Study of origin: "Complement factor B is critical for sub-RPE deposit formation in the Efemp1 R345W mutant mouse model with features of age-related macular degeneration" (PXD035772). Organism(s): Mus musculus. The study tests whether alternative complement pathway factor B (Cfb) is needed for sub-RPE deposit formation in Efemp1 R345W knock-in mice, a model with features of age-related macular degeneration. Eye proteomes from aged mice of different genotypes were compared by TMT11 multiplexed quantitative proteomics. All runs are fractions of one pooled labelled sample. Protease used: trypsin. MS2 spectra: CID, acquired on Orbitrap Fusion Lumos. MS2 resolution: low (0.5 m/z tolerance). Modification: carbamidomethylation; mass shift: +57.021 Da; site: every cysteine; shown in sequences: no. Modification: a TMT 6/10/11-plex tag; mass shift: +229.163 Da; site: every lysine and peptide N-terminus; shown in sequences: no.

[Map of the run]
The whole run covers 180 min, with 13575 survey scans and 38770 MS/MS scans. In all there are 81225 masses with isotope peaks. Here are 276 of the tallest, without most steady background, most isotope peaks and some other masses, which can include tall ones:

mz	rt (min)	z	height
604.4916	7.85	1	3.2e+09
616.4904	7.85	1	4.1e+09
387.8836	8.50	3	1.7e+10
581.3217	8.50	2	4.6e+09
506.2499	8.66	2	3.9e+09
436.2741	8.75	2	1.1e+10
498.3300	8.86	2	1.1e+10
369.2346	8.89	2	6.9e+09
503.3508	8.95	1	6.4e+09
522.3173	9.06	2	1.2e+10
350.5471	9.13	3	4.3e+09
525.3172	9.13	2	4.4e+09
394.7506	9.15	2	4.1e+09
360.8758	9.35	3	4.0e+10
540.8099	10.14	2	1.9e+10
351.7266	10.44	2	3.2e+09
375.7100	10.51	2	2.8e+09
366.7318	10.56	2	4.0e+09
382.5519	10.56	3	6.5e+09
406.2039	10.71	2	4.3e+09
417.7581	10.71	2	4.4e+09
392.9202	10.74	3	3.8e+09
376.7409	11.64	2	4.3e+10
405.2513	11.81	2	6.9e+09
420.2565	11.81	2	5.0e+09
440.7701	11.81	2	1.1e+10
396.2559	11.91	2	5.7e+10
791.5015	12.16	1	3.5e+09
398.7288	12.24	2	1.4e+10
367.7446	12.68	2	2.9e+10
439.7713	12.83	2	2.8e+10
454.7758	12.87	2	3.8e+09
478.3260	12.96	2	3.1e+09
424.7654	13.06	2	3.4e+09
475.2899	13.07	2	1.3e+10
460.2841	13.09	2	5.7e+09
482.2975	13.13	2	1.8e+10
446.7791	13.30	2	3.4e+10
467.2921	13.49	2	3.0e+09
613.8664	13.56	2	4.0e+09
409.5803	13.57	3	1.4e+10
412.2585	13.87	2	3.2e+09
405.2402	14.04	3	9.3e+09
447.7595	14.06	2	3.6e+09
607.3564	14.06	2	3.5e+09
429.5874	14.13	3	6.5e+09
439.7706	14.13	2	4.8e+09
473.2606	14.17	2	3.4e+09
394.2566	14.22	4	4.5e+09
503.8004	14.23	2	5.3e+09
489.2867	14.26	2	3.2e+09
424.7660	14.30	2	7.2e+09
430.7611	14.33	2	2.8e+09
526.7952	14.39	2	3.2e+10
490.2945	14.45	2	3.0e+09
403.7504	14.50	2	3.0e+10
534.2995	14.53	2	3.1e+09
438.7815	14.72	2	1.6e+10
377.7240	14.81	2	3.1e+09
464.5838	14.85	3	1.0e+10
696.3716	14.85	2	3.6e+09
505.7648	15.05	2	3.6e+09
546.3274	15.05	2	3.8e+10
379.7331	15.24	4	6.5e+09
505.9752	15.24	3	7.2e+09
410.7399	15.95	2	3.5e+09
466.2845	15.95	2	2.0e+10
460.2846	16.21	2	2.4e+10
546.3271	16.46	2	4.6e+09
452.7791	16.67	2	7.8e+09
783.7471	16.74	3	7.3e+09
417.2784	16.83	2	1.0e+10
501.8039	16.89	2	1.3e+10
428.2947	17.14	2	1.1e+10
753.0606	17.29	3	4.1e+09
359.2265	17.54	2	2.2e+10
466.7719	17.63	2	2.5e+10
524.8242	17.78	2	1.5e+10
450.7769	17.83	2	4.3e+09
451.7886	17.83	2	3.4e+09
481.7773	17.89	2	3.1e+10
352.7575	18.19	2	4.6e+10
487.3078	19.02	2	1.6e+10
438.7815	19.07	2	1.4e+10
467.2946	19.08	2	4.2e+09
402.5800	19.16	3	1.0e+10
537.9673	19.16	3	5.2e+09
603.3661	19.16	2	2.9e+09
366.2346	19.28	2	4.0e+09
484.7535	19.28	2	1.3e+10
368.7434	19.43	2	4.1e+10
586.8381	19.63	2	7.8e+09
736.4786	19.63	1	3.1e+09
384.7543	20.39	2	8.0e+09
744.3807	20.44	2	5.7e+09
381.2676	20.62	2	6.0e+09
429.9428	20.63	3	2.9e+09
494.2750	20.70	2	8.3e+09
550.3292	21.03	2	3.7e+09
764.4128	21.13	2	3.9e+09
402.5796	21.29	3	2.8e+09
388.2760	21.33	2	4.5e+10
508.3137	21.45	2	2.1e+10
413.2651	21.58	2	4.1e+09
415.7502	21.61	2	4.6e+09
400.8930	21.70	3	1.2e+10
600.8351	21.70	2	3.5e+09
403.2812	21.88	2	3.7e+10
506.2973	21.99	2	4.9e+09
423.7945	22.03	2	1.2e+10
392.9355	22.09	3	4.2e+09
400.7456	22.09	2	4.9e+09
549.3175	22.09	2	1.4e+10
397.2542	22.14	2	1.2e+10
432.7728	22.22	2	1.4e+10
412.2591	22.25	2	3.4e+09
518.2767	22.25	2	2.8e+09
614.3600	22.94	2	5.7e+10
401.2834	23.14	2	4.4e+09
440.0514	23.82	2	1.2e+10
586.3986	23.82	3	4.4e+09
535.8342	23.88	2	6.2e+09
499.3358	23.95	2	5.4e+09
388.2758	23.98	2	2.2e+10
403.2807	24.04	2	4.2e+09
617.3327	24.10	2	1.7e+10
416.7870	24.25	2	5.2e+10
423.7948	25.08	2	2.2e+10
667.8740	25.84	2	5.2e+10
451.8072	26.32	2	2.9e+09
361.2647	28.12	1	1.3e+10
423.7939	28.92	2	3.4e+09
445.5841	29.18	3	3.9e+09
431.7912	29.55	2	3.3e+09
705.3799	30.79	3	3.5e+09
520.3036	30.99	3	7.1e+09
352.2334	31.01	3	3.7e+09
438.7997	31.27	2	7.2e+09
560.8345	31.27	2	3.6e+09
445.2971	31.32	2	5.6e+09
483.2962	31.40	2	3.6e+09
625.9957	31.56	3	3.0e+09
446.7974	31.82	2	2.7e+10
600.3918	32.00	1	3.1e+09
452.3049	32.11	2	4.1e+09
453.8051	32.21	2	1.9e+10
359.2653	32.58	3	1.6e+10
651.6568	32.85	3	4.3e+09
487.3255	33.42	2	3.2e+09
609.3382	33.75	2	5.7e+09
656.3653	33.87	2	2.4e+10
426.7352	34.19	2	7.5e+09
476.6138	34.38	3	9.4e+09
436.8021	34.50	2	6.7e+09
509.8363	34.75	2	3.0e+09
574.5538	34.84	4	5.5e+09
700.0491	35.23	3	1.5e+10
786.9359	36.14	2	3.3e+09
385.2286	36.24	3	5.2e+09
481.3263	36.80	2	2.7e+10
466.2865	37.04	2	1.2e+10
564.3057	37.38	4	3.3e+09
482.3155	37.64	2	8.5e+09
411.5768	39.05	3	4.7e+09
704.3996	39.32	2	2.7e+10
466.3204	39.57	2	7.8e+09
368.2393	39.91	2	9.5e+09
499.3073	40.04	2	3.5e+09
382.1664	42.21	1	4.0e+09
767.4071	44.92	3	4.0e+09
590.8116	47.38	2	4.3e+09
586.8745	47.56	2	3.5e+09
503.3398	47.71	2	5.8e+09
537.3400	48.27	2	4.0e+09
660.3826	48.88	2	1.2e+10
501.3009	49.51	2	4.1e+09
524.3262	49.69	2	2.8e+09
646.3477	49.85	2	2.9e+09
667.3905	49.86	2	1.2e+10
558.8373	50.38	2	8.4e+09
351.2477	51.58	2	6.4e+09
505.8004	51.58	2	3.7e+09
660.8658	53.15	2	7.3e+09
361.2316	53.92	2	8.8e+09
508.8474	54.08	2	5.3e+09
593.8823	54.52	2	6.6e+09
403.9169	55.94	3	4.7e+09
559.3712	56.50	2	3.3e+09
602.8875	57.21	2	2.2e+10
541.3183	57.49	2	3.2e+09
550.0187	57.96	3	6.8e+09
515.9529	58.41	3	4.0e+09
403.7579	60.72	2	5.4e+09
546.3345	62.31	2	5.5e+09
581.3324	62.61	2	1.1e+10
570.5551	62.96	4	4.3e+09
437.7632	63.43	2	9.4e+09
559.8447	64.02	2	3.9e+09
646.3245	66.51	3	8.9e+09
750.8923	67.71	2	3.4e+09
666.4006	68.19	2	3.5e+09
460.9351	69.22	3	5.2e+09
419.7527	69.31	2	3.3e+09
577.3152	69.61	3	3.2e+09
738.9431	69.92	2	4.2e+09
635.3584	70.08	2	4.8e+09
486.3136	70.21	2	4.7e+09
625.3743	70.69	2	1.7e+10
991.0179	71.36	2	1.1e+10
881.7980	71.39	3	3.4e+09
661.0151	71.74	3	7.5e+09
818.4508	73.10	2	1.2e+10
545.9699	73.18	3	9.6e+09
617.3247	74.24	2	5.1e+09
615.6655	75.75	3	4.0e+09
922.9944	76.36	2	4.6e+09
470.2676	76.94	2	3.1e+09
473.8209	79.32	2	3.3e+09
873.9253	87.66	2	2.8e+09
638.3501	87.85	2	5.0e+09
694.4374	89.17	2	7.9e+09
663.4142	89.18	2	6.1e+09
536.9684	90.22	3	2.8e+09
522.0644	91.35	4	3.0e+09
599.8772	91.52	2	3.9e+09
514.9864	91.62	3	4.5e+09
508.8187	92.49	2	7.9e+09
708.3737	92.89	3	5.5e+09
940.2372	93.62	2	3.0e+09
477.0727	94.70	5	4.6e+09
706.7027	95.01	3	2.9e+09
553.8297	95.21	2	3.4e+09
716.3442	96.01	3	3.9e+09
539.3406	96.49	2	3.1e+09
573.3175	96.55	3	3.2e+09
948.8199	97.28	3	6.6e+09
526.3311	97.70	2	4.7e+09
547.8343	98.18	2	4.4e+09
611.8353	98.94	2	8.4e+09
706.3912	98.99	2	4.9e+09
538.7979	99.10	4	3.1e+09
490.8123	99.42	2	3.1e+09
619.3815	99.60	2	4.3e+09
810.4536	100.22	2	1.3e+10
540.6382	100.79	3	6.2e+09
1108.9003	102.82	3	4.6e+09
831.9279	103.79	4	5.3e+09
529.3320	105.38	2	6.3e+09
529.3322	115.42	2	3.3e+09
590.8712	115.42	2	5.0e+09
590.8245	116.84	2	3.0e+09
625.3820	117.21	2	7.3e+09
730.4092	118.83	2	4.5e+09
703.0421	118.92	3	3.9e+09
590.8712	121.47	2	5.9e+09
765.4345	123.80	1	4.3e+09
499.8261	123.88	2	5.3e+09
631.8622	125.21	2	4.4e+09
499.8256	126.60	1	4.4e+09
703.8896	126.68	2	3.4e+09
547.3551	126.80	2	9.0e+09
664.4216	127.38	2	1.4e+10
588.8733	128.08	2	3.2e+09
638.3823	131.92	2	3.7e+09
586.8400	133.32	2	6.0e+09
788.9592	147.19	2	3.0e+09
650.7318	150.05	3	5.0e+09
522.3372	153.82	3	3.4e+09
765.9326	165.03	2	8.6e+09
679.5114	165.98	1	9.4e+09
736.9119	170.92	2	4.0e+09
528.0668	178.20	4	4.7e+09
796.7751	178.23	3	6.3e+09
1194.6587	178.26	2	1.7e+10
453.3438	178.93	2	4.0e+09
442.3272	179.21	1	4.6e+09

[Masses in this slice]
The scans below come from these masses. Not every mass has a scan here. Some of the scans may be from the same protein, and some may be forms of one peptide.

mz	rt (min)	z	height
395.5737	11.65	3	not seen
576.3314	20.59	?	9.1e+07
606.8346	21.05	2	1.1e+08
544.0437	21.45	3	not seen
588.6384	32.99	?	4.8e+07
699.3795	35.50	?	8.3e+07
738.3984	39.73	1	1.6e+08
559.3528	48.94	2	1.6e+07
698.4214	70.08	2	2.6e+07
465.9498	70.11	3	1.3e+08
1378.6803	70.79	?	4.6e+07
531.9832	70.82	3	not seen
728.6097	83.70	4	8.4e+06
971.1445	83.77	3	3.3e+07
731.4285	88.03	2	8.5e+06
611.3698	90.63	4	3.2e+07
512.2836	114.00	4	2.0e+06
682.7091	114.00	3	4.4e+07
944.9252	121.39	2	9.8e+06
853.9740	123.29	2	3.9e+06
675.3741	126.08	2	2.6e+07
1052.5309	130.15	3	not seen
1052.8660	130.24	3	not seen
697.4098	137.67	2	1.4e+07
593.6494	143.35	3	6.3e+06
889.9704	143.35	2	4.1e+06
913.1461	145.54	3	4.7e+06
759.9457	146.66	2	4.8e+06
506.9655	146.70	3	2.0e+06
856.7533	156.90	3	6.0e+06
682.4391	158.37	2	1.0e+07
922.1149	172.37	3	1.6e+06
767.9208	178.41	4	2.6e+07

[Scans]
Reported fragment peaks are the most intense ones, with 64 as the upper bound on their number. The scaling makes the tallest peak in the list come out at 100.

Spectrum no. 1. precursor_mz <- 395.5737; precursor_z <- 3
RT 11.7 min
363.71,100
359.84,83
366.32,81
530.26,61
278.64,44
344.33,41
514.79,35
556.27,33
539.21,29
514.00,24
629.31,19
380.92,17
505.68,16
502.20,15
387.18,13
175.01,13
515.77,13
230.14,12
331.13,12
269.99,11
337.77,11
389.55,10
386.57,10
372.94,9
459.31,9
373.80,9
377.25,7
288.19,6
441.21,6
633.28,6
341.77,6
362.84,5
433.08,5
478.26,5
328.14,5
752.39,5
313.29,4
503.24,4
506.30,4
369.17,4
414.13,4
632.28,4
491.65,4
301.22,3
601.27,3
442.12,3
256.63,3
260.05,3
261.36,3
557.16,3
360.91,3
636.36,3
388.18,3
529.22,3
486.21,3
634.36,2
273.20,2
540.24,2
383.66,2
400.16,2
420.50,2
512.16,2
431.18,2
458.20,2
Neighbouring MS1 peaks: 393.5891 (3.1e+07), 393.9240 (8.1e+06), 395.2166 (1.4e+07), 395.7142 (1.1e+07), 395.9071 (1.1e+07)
Peak annotations: 175.01 = y1; 230.14 = y3^2 or b3^2; 278.64 = y4^2; 328.14 = y5^2; 331.13 = y2; 363.71 = y6^2 or b6^2; 389.55 = precursor-18^3; 431.18 = a3; 459.31 = y3 or b3; 505.68 = b8^2; 530.26 = b4; 539.21 = y4-17; 540.24 = y4-17+i; 556.27 = y4; 557.16 = y4+i; 629.31 = b5
Top hit: GATAVPQRR (prob. 99%)

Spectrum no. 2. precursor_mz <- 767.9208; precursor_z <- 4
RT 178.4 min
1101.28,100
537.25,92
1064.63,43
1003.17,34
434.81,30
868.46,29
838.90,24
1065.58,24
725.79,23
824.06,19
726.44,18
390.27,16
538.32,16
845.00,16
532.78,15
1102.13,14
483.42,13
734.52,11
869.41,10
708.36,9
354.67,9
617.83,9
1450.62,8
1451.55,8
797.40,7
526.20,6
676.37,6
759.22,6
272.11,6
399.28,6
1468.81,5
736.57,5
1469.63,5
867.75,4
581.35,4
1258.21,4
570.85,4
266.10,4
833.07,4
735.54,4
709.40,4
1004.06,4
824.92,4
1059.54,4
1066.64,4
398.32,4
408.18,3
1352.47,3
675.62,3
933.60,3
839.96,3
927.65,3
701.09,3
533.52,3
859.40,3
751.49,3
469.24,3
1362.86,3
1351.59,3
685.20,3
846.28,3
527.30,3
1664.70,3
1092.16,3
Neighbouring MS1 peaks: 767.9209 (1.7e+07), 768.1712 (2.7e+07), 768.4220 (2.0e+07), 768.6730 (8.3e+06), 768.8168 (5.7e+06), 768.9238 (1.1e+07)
Peak annotations: 272.11 = y2; 398.32 = b2; 434.81 = b8^2; 469.24 = b3; 483.42 = b9^2; 526.20 = b4; 527.30 = b4+i; 532.78 = b10^2; 537.25 = y5; 538.32 = y5+i; 708.36 = b6-18; 709.40 = b6-18+i; 726.44 = b6; 736.57 = b15^2; 797.40 = b7; 868.46 = b8; 869.41 = b8+i; 1003.17 = y20^2; 1064.63 = b10; 1065.58 = b10+i; 1092.16 = y22-18^2; 1101.28 = y22^2; 1362.86 = y29-18^2
Top hit: PAAGLSAAPVPPAAAPLLDFSSDSVPPAPR (prob. 90%)

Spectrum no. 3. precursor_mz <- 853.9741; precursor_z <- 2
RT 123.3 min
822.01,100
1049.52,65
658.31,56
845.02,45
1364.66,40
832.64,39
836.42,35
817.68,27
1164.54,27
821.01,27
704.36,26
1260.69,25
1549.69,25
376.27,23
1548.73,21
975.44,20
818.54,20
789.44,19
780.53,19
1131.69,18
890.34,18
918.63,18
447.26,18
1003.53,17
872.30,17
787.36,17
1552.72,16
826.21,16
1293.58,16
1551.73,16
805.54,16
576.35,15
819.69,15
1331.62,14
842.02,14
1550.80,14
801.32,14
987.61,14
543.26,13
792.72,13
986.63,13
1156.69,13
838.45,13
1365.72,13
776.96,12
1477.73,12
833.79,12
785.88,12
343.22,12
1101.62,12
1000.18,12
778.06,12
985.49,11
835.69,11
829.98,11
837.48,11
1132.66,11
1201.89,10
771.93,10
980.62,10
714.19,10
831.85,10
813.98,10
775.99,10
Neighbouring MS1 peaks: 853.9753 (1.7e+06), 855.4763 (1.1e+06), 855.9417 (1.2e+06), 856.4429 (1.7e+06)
Peak annotations: 343.22 = b1; 376.27 = y1; 447.26 = y2; 543.26 = b3; 576.35 = y3; 658.31 = b4; 704.36 = y4; 789.44 = b5; 845.02 = precursor-18^2; 890.34 = b6; 918.63 = y6; 985.49 = b7-18; 1003.53 = b7; 1049.52 = y7; 1131.69 = b8; 1132.66 = b8+i; 1164.54 = y8; 1260.69 = b9; 1293.58 = y9; 1331.62 = b10; 1364.66 = y10; 1365.72 = y10+i
Top hit: IAEDMTIQEAK (prob. 99%)

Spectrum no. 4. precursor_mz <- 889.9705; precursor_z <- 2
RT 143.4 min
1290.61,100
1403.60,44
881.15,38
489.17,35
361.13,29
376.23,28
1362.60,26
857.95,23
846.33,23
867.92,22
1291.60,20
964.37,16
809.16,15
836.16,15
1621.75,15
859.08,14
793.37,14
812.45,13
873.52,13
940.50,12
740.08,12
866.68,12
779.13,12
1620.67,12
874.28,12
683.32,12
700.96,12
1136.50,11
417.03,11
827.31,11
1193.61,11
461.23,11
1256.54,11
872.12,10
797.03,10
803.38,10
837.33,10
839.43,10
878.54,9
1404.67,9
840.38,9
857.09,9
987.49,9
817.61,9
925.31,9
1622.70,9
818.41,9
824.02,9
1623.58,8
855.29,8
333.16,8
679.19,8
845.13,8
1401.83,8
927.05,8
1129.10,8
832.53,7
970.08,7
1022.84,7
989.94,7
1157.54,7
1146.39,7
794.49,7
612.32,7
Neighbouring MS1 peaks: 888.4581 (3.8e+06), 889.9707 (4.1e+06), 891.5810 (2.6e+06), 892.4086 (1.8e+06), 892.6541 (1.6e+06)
Peak annotations: 333.16 = a1; 361.13 = b1; 376.23 = y1; 461.23 = a2; 489.17 = b2; 700.96 = y11-18^2; 793.37 = y5; 794.49 = y5+i; 839.43 = b6; 881.15 = precursor-18^2; 940.50 = y6; 1136.50 = y8; 1157.54 = b9; 1193.61 = y9; 1290.61 = y10; 1291.60 = y10+i; 1401.83 = y11-17; 1403.60 = b11; 1404.67 = b11+i
Top hit: MQPGPVFGNMDK (prob. 99%)

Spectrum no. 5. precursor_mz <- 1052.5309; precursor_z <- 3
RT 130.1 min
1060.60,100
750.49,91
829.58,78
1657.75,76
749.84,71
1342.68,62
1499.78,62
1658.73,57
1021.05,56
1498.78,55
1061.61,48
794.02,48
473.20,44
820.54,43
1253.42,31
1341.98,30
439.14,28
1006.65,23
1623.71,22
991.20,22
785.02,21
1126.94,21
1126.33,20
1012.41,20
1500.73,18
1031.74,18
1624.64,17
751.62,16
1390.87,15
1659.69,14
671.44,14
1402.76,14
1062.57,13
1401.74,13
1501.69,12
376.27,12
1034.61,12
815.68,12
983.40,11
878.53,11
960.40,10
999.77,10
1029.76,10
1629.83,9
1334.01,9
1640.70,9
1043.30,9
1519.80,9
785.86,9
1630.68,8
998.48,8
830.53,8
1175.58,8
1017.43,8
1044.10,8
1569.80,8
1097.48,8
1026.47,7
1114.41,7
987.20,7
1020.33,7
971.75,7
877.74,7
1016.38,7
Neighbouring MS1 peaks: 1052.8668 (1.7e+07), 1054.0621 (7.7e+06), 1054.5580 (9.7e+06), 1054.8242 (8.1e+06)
Peak annotations: 376.27 = y1; 473.20 = b3; 671.44 = b11^2; 750.49 = y4; 751.62 = y4+i; 785.02 = b14-18^2; 794.02 = b14^2; 829.58 = b15^2; 877.74 = b16^2; 991.20 = b18^2; 1060.60 = y7; 1061.61 = y7+i; 1097.48 = b20^2; 1175.58 = y8; 1334.01 = b24^2; 1341.98 = y23^2; 1390.87 = b25^2 or y24-18^2; 1401.74 = y10; 1402.76 = y10+i; 1498.78 = y11; 1499.78 = b13; 1500.73 = b13+i; 1569.80 = y12; 1640.70 = b15-17; 1657.75 = b15; 1658.73 = b15+i
Top hit: AGDGRPCPTAESASAPPEDPNVNFLK (prob. 90%)

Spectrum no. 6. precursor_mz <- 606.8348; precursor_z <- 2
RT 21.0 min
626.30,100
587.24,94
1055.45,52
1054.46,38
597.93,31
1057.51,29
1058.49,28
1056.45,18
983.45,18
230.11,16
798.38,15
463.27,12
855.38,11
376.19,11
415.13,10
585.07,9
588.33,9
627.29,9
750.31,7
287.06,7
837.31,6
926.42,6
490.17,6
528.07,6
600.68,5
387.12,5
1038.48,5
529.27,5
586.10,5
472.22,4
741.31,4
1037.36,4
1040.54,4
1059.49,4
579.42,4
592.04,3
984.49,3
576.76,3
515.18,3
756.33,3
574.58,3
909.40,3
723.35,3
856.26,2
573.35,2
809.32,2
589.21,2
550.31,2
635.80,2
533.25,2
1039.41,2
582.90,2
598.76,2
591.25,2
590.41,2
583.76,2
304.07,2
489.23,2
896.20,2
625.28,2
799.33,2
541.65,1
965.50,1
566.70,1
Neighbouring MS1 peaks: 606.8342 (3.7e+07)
Peak annotations: 287.06 = b1; 376.19 = y1; 387.12 = a2; 415.13 = b2; 463.27 = y2; 472.22 = b3; 587.24 = b4; 588.33 = b4+i; 597.93 = precursor-18^2; 626.30 = y3; 627.29 = y3+i; 723.35 = y4-18; 741.31 = y4; 750.31 = b5; 798.38 = y5; 799.33 = y5+i; 809.32 = a6; 837.31 = b6; 909.40 = y6-17; 926.42 = y6
Top hit: GQGDYSK (prob. 99%)

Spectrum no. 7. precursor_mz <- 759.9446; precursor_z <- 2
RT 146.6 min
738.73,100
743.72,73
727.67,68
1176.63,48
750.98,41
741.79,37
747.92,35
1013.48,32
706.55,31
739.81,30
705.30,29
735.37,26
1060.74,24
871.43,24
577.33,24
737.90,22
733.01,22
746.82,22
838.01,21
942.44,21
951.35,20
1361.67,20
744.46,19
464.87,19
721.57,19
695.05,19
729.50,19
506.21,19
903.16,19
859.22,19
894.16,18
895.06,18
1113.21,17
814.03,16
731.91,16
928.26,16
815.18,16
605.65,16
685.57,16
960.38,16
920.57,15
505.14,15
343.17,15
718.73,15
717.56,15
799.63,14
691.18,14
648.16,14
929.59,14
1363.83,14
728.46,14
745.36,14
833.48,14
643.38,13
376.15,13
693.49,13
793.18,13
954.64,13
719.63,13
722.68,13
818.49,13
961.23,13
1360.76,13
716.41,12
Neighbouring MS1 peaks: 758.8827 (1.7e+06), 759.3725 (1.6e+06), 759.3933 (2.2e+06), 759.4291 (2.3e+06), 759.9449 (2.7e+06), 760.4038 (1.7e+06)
Peak annotations: 343.17 = b1; 506.21 = b2; 577.33 = b3; 705.30 = b5; 750.98 = precursor-18^2; 833.48 = b7; 871.43 = y9; 942.44 = y10; 1013.48 = y11; 1176.63 = y12
Top hit: LYAAGAGVLVAER (prob. 99%)

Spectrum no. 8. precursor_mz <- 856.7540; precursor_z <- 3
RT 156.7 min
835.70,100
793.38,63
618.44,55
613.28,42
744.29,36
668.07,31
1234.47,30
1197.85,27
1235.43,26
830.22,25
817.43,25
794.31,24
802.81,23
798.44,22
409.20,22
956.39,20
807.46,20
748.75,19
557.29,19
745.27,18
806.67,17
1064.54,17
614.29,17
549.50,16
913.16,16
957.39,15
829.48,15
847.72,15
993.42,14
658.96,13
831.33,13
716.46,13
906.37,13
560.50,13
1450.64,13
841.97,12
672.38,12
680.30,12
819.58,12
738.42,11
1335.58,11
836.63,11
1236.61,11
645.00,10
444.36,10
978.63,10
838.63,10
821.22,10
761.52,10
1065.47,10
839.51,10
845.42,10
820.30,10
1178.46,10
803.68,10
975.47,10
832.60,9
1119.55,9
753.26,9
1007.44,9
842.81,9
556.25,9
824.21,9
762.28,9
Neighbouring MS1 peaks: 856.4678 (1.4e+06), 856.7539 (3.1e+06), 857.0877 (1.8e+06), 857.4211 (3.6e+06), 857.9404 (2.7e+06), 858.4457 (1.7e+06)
Peak annotations: 409.20 = y3; 444.36 = b2; 556.25 = y4; 557.29 = b3; 613.28 = y5; 614.29 = y5+i; 618.44 = b10^2; 668.07 = b11^2; 672.38 = b4; 716.46 = b12-18^2; 744.29 = y6; 745.27 = y6+i; 753.26 = y13^2; 906.37 = b6; 913.16 = b15^2; 956.39 = y8; 957.39 = y8+i; 975.47 = b7-18; 978.63 = b16^2; 993.42 = b7; 1007.44 = b17^2; 1064.54 = b8; 1065.47 = b8+i; 1119.55 = y9 or y20^2; 1178.46 = b9; 1197.85 = b20^2; 1234.47 = y10; 1235.43 = y10+i
Top hit: TIIDM[+15.9949]SSANGVDYVIMGM[+15.9949]PHR (prob. 98%)

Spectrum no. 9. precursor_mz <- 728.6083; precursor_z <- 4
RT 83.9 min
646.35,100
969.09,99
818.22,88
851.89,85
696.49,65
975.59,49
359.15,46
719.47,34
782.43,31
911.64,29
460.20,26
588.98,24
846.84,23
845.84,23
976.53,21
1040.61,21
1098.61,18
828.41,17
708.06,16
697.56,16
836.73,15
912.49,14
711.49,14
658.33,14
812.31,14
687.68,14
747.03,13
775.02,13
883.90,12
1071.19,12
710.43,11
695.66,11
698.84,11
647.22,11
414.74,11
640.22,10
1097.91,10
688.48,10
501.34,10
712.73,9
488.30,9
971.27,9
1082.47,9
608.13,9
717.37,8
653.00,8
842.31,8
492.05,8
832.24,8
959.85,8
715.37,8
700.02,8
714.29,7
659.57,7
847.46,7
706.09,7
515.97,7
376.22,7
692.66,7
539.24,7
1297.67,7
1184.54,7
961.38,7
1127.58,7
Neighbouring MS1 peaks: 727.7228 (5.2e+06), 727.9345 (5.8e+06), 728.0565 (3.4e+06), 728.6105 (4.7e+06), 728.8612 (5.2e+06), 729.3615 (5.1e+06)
Peak annotations: 359.15 = y3; 460.20 = y4; 646.35 = a2; 696.49 = b8^2; 710.43 = y12^2; 717.37 = y6; 747.03 = b9^2; 782.43 = b10^2; 832.24 = y7; 846.84 = b11^2; 911.64 = b12^2; 961.38 = y8; 1040.61 = b14^2; 1097.91 = b15^2
Top hit: SKLPEYSQTAEEEEDQETPSR (prob. 99%)

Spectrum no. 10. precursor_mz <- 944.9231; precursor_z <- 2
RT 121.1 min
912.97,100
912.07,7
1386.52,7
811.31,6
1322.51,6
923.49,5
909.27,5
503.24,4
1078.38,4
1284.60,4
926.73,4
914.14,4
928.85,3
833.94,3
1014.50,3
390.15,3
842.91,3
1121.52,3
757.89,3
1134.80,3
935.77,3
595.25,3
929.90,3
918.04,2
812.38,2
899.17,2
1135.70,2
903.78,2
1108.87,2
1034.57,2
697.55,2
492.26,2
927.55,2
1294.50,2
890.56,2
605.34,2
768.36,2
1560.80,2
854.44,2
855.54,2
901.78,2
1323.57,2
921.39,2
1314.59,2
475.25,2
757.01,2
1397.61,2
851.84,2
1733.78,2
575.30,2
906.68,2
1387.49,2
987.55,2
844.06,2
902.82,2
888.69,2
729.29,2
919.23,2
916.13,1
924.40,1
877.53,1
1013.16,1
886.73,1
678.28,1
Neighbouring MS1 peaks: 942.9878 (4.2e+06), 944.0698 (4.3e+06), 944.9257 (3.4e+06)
Peak annotations: 390.15 = b1; 503.24 = b2; 595.25 = y4; 811.31 = y6; 812.38 = y6+i; 909.27 = y7-17; 1078.38 = b7; 1294.50 = b9; 1386.52 = y11; 1387.49 = y11+i
Top hit: CIPEM[+15.9949]SDSEFCIR (prob. 90%)

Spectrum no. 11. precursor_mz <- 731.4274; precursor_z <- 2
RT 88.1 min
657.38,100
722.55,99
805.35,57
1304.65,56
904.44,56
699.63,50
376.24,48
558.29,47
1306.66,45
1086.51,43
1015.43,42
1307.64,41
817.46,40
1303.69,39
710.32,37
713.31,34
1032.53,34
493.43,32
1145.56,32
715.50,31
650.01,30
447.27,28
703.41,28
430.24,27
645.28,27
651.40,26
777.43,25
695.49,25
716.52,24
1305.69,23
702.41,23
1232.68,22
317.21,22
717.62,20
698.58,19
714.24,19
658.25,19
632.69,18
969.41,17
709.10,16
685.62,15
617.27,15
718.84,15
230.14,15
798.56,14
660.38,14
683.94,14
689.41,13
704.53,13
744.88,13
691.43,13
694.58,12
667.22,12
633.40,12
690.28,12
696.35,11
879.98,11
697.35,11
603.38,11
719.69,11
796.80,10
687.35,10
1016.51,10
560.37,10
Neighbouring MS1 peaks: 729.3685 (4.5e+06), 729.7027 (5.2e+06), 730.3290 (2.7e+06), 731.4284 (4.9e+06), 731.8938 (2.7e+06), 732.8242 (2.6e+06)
Peak annotations: 317.21 = b1; 376.24 = y1; 430.24 = b2; 447.27 = y2; 558.29 = b3; 560.37 = y3; 645.28 = b4; 657.38 = y4; 658.25 = y4+i; 722.55 = precursor-18^2; 805.35 = b5; 817.46 = y5; 904.44 = y6; 1015.43 = b7; 1016.51 = b7+i; 1032.53 = y7; 1086.51 = b8; 1145.56 = y8
Top hit: SLQSCPLAK (prob. 99%)

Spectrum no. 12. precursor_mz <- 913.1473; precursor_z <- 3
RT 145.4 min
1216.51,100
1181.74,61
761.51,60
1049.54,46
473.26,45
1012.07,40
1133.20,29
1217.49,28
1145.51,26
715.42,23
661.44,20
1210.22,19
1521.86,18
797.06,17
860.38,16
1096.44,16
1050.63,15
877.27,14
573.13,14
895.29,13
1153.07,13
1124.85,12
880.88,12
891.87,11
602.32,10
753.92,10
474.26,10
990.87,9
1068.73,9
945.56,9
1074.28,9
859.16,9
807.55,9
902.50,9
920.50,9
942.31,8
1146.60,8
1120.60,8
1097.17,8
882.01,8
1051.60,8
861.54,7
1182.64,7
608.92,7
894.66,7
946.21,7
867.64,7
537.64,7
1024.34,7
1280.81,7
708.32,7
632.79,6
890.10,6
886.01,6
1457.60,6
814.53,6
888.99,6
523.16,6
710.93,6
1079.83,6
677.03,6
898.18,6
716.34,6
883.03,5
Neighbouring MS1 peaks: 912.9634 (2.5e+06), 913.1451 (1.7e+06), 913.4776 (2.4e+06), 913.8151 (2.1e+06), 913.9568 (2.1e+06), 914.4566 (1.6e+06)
Peak annotations: 473.26 = y2; 474.26 = y2+i; 602.32 = y3; 715.42 = y4; 716.34 = y4+i; 761.51 = y12^2; 797.06 = y13^2; 814.53 = y5; 859.16 = y15-18^2; 1012.07 = b18^2; 1068.73 = b19^2; 1133.20 = b20^2; 1145.51 = b9; 1146.60 = b9+i; 1181.74 = b21^2; 1216.51 = b10; 1217.49 = b10+i; 1280.81 = y9; 1457.60 = b13; 1521.86 = y12
Top hit: DPSCGQEAAAPSGPQLQVLEPK (prob. 90%)

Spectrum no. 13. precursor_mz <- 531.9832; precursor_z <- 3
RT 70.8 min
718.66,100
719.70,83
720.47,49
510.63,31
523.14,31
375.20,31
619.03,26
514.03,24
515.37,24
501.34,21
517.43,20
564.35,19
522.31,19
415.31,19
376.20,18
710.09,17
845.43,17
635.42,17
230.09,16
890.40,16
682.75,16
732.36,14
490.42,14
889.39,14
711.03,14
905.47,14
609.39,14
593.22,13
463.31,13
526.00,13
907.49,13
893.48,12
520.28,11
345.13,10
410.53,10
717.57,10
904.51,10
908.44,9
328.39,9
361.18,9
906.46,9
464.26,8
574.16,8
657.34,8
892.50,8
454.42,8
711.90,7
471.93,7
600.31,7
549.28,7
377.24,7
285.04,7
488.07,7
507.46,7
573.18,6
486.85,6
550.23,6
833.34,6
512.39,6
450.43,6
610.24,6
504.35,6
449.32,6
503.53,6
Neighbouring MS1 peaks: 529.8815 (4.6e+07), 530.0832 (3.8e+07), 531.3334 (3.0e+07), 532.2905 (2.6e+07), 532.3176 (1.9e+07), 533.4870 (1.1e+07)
Peak annotations: 375.20 = y5^2 or b4^2; 463.31 = y2; 501.34 = y7^2; 526.00 = precursor-18^3; 564.35 = y3; 593.22 = b3; 609.39 = y9^2; 635.42 = y4; 732.36 = b4-17; 845.43 = y6
Top hit: FSERPLATSK (prob. 99%)

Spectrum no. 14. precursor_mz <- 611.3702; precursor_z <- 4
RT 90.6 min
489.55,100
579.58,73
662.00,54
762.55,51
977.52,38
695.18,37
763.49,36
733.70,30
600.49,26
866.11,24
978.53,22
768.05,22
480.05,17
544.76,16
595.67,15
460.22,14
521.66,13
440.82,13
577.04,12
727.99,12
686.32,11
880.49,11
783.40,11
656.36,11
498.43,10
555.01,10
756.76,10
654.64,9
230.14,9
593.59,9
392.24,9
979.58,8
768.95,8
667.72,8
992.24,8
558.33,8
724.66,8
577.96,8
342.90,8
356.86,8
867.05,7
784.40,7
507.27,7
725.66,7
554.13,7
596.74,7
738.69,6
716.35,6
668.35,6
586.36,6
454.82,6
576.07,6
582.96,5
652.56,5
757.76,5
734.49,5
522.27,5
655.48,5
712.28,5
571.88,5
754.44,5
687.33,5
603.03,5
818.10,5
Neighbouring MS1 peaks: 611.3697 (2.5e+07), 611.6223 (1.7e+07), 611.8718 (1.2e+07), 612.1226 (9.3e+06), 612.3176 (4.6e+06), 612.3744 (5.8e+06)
Peak annotations: 392.24 = y7^2; 440.82 = y8^2; 454.82 = b6^2; 460.22 = y4; 489.55 = y9^2 or b9^3; 498.43 = b7^2; 521.66 = b10^3; 555.01 = b8^2; 662.00 = b14^3; 686.32 = y6; 687.33 = y6+i; 727.99 = b16^3; 733.70 = b9^2; 768.05 = y12^2; 783.40 = y7; 866.11 = y14^2; 880.49 = y8; 977.52 = y9; 992.24 = b14^2
Top hit: RTPQPVSIKPPPPEVVSR (prob. 99%)

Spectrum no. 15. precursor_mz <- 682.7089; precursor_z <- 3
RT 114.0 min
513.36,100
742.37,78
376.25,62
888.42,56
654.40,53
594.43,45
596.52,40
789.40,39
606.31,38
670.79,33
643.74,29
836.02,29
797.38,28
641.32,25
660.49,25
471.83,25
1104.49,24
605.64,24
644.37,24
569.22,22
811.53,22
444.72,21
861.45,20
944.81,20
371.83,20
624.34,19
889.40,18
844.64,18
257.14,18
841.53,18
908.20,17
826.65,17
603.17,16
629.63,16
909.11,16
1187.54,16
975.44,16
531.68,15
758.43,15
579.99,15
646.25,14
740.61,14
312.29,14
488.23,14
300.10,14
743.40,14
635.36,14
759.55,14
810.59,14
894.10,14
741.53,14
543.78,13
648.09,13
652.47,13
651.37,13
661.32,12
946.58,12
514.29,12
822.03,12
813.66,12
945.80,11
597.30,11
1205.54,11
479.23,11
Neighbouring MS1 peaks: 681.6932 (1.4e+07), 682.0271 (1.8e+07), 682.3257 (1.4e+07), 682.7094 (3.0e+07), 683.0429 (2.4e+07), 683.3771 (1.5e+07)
Peak annotations: 257.14 = y2^2; 371.83 = y4^2; 376.25 = y1; 471.83 = y6^2; 479.23 = b7-18^2; 488.23 = b7^2; 513.36 = y2; 514.29 = y2+i; 543.78 = b8-18^2; 579.99 = y8^2; 594.43 = b9-18^2; 603.17 = b9^2; 624.34 = y3-17; 629.63 = y9^2; 641.32 = y3; 742.37 = y4; 743.40 = y4+i; 758.43 = b12-18^2; 789.40 = b5; 841.53 = y5; 844.64 = y13^2; 888.42 = b6; 889.40 = b6+i; 975.44 = b7; 1104.49 = b8; 1187.54 = b9-18; 1205.54 = b9
Top hit: ESLTEVSETVTQHK (prob. 99%)

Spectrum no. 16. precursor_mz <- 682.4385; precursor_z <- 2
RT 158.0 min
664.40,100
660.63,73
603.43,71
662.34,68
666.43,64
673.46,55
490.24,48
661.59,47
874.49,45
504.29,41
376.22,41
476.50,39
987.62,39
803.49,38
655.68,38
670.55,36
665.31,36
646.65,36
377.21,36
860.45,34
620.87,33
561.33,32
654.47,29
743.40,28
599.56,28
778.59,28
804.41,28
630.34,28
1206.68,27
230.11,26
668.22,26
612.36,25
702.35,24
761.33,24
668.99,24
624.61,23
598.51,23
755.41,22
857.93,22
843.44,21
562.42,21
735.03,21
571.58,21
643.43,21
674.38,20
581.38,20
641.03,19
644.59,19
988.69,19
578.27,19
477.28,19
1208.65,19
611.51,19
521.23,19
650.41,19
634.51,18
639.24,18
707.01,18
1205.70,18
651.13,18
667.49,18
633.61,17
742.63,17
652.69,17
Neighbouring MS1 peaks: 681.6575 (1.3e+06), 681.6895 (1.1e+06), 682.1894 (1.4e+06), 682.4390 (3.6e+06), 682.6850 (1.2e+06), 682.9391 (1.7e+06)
Peak annotations: 376.22 = y1; 490.24 = b2; 504.29 = y2; 561.33 = b3; 603.43 = y3; 662.34 = b4; 673.46 = precursor-18^2; 702.35 = y4; 743.40 = b5-18; 761.33 = b5; 803.49 = y5; 860.45 = b6; 874.49 = y6; 987.62 = y7; 988.69 = y7+i
Top hit: FLATVVQK (prob. 99%)

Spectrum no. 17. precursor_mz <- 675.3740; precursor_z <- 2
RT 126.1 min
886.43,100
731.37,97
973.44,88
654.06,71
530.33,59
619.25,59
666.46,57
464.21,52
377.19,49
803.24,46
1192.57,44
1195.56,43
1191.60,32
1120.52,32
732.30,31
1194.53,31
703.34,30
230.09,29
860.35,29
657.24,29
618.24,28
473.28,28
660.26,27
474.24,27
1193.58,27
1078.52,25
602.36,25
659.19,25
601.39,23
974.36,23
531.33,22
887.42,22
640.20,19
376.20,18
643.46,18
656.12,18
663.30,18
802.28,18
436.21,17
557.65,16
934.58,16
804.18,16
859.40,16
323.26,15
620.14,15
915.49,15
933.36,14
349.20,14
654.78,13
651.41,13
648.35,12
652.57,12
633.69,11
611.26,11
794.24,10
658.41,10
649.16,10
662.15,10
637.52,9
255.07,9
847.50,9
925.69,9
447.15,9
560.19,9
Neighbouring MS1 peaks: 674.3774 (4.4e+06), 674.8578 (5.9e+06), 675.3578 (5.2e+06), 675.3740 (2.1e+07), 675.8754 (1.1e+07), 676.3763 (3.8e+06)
Peak annotations: 255.07 = y2-17; 349.20 = a1; 377.19 = b1; 436.21 = a2; 464.21 = b2; 618.24 = b4; 619.25 = y5; 620.14 = y5+i; 666.46 = precursor-18^2; 731.37 = b5; 732.30 = y6; 886.43 = y8; 887.42 = y8+i; 915.49 = b7; 973.44 = y9; 974.36 = y9+i; 1078.52 = b8
Top hit: FSPGIPSYPR (prob. 99%)

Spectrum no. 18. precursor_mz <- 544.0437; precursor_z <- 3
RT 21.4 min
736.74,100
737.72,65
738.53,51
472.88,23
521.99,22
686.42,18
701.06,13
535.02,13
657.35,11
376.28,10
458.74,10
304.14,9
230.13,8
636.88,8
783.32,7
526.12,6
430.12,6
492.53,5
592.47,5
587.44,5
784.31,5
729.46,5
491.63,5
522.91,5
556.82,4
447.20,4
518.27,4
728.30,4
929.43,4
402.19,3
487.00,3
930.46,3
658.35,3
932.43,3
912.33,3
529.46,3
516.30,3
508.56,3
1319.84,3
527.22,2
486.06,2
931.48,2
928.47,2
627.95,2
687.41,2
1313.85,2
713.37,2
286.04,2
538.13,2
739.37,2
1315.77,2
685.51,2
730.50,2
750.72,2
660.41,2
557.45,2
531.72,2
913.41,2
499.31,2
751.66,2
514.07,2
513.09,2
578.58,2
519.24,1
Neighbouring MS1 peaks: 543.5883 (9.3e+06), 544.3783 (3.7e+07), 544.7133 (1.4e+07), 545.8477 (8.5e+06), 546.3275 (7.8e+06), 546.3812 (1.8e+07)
Peak annotations: 376.28 = y1; 447.20 = y2; 472.88 = b2^2; 518.27 = y3; 519.24 = y3+i; 556.82 = b4^2; 587.44 = b1; 592.47 = b5^2; 627.95 = b6^2; 686.42 = y5; 687.41 = y5+i
Top hit: KKPAAAK (prob. 95%)

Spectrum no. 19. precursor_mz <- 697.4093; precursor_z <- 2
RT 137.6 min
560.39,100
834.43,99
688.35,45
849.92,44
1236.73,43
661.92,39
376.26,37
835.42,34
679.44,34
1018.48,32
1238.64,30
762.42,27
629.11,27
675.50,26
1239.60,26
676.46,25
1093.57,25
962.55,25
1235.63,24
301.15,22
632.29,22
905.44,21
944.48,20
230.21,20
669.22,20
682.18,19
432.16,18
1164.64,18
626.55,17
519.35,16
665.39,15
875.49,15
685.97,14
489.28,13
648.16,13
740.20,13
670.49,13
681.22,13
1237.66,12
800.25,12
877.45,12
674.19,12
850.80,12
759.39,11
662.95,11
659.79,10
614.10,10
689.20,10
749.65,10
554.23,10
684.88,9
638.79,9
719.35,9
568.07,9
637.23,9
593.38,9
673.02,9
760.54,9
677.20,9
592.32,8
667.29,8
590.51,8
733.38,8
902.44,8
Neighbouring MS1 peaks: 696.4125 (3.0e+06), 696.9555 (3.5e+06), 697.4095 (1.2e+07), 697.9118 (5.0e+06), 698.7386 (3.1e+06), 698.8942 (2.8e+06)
Peak annotations: 301.15 = b1; 376.26 = y1; 432.16 = b2; 489.28 = y2; 519.35 = b3; 560.39 = y3; 632.29 = b4; 675.50 = y4; 688.35 = precursor-18^2; 719.35 = b5; 762.42 = y5; 834.43 = b6; 835.42 = b6+i; 875.49 = y6; 877.45 = a7; 905.44 = b7; 962.55 = y7; 1018.48 = b8; 1093.57 = y8
Top hit: AMSLSDALK (prob. 99%)

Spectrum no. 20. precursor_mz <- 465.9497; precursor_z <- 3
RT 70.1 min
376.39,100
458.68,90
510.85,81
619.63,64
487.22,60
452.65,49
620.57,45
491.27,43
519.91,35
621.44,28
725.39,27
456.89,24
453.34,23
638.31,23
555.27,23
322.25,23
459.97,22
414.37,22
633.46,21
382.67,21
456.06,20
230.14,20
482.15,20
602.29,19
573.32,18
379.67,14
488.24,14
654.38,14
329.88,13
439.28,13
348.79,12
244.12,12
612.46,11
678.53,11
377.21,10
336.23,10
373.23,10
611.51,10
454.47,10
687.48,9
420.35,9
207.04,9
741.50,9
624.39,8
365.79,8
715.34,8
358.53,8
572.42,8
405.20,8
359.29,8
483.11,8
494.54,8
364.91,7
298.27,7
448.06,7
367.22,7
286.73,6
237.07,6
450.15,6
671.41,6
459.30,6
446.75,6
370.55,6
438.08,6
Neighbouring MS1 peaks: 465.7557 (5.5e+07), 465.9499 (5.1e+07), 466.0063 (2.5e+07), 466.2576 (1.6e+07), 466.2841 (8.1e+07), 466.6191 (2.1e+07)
Peak annotations: 286.73 = b3^2; 336.23 = b4^2; 376.39 = y1; 377.21 = y1+i; 379.67 = b5^2; 453.34 = b6^2 or y6-18^2; 491.27 = y2; 510.85 = b7^2; 572.42 = b3; 638.31 = y3; 671.41 = b4; 725.39 = y4
Top hit: RSVVSFDK (prob. 99%)

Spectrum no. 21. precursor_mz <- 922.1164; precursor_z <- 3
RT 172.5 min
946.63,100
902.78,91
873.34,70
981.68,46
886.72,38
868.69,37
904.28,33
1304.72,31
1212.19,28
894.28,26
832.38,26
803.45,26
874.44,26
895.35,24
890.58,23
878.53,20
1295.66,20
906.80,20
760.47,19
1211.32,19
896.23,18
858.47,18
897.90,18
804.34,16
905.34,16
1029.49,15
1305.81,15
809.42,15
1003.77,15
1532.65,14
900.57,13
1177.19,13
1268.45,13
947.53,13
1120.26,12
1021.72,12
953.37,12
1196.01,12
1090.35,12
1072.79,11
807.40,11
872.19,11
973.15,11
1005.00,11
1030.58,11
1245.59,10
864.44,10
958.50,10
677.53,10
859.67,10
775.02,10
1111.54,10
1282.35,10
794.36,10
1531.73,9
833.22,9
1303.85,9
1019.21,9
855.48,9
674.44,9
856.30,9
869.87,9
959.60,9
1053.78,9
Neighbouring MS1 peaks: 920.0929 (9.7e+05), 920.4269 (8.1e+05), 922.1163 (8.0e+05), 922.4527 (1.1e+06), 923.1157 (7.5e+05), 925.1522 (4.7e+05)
Peak annotations: 674.44 = b4; 760.47 = y13^2; 775.02 = b11^2; 803.45 = b5; 804.34 = b5+i; 832.38 = b12^2; 868.69 = y15^2; 873.34 = y8; 874.44 = y8+i; 900.57 = b6; 946.63 = b14^2; 981.68 = y17^2; 1003.77 = b15^2; 1029.49 = b7; 1030.58 = b7+i; 1111.54 = y19^2; 1245.59 = b9; 1295.66 = b21^2
Top hit: LSLMEPESEFRDIDNPSAEAER (prob. 99%)

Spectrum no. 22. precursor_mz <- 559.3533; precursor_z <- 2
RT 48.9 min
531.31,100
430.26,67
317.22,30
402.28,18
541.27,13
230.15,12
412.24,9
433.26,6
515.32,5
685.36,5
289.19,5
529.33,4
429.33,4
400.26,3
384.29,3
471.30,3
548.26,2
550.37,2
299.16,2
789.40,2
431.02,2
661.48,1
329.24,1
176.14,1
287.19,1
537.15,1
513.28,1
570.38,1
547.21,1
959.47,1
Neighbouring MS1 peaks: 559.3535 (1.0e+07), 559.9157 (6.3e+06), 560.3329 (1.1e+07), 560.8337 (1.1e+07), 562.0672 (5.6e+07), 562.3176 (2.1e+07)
Peak annotations: 329.24 = b1; 400.26 = b2; 433.26 = y2; 471.30 = b3; 531.31 = y3-17; 548.26 = y3; 550.37 = precursor-18^2; 570.38 = b4; 685.36 = b5
Top hit: VAAVN[+0.9840]GK (prob. 99%)

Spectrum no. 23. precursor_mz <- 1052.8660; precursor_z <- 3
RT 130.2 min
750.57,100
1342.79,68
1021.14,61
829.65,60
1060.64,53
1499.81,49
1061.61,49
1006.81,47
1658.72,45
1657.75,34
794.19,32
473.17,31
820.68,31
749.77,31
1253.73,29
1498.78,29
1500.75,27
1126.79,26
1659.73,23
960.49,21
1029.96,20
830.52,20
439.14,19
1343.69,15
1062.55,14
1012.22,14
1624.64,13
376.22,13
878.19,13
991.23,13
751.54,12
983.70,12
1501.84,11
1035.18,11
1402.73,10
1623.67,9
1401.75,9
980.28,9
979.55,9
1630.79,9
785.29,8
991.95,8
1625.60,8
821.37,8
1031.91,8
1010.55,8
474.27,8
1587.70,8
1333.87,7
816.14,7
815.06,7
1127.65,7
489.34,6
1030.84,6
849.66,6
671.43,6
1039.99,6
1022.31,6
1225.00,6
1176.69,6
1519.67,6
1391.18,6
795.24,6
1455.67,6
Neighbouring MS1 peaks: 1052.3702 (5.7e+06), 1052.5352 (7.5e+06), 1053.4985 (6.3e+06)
Peak annotations: 376.22 = y1; 473.17 = b3; 474.27 = b3+i; 489.34 = y2; 671.43 = b11^2; 750.57 = y4 or b13^2; 794.19 = b14^2; 829.65 = b15^2; 849.66 = y5; 878.19 = b16^2; 991.23 = b18^2; 1060.64 = y7; 1401.75 = y10; 1498.78 = y11; 1499.81 = b13; 1500.75 = b13+i; 1657.75 = b15
Top hit: AGDGRPCPTAESASAPPEDPNVNFLK selected as M+1 (prob. 80%)

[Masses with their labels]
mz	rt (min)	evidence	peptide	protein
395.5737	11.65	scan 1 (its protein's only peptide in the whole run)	GATAVPQRR	Wbp11 (rests on one peptide)
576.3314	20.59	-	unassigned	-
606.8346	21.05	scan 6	GQGDYSK	Ncam2
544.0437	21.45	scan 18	KKPAAAK	Arfgap2
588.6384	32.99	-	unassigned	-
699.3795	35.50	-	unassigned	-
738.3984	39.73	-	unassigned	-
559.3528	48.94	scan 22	VAAVN[+0.9840]GK	Ncam2 (or a close relative)
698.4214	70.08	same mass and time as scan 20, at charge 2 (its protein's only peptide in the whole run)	RSVVSFDK	Safb (rests on one peptide)
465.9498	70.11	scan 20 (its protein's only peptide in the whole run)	RSVVSFDK	Safb (rests on one peptide)
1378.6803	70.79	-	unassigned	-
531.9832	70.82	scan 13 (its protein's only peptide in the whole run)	FSERPLATSK	Prdm8 (rests on one peptide)
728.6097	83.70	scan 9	SKLPEYSQTAEEEEDQETPSR	Acin1
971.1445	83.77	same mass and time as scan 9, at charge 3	SKLPEYSQTAEEEEDQETPSR	Acin1
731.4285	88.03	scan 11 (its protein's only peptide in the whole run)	SLQSCPLAK	Myt1 (rests on one peptide)
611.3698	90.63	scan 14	RTPQPVSIKPPPPEVVSR	Casc3
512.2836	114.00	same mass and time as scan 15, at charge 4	ESLTEVSETVTQHK	Rtn4
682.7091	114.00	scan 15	ESLTEVSETVTQHK	Rtn4
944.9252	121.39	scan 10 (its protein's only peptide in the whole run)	CIPEM[+15.9949]SDSEFCIR	Psmg2 (rests on one peptide)
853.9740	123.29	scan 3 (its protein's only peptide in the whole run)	IAEDMTIQEAK	Fas (rests on one peptide)
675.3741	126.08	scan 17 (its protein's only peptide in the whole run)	FSPGIPSYPR	Coq10a (rests on one peptide)
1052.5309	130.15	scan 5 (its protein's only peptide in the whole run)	AGDGRPCPTAESASAPPEDPNVNFLK	Sqstm1 (rests on one peptide)
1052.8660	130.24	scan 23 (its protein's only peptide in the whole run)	AGDGRPCPTAESASAPPEDPNVNFLK selected as M+1 (uncertain)	Sqstm1, if the peptide is right (rests on one peptide)
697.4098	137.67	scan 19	AMSLSDALK	Plin1
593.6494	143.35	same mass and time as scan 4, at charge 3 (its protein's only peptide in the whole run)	MQPGPVFGNMDK	Lman2l (rests on one peptide)
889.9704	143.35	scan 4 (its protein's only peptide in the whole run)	MQPGPVFGNMDK	Lman2l (rests on one peptide)
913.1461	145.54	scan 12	DPSCGQEAAAPSGPQLQVLEPK	Acin1
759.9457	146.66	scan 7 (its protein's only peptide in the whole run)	LYAAGAGVLVAER	Nfkbib (rests on one peptide)
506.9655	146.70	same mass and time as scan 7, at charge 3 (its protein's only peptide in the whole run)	LYAAGAGVLVAER	Nfkbib (rests on one peptide)
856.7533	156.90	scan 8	TIIDM[+15.9949]SSANGVDYVIMGM[+15.9949]PHR	Ogdh
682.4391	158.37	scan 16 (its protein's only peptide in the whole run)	FLATVVQK	FRRS1 (rests on one peptide)
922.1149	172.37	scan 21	LSLMEPESEFRDIDNPSAEAER	Plin1
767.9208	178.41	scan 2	PAAGLSAAPVPPAAAPLLDFSSDSVPPAPR	Rtn4

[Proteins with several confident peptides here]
- Scans 2 and 15: 2 peptides of Reticulon-4 (Rtn4, Q99P72). These scans cover residues 60-89 and 747-760 of its 1162 residues.
- Scans 6 and 22: 2 peptides of Neural cell adhesion molecule 2 (Ncam2, O35136). These scans cover residues 569-582 of its 837 residues. 1 of the peptides could also come from a close relative.
- Scans 9 and 12: 2 peptides of Apoptotic chromatin condensation inducer in the nucleus (Acin1, Q9JIX8). These scans cover residues 236-256 and 673-694 of its 1338 residues.
- Scans 19 and 21: 2 peptides of Perilipin-1 (Plin1, Q8CGN5). These scans cover residues 382-390 and 409-430 of its 517 residues.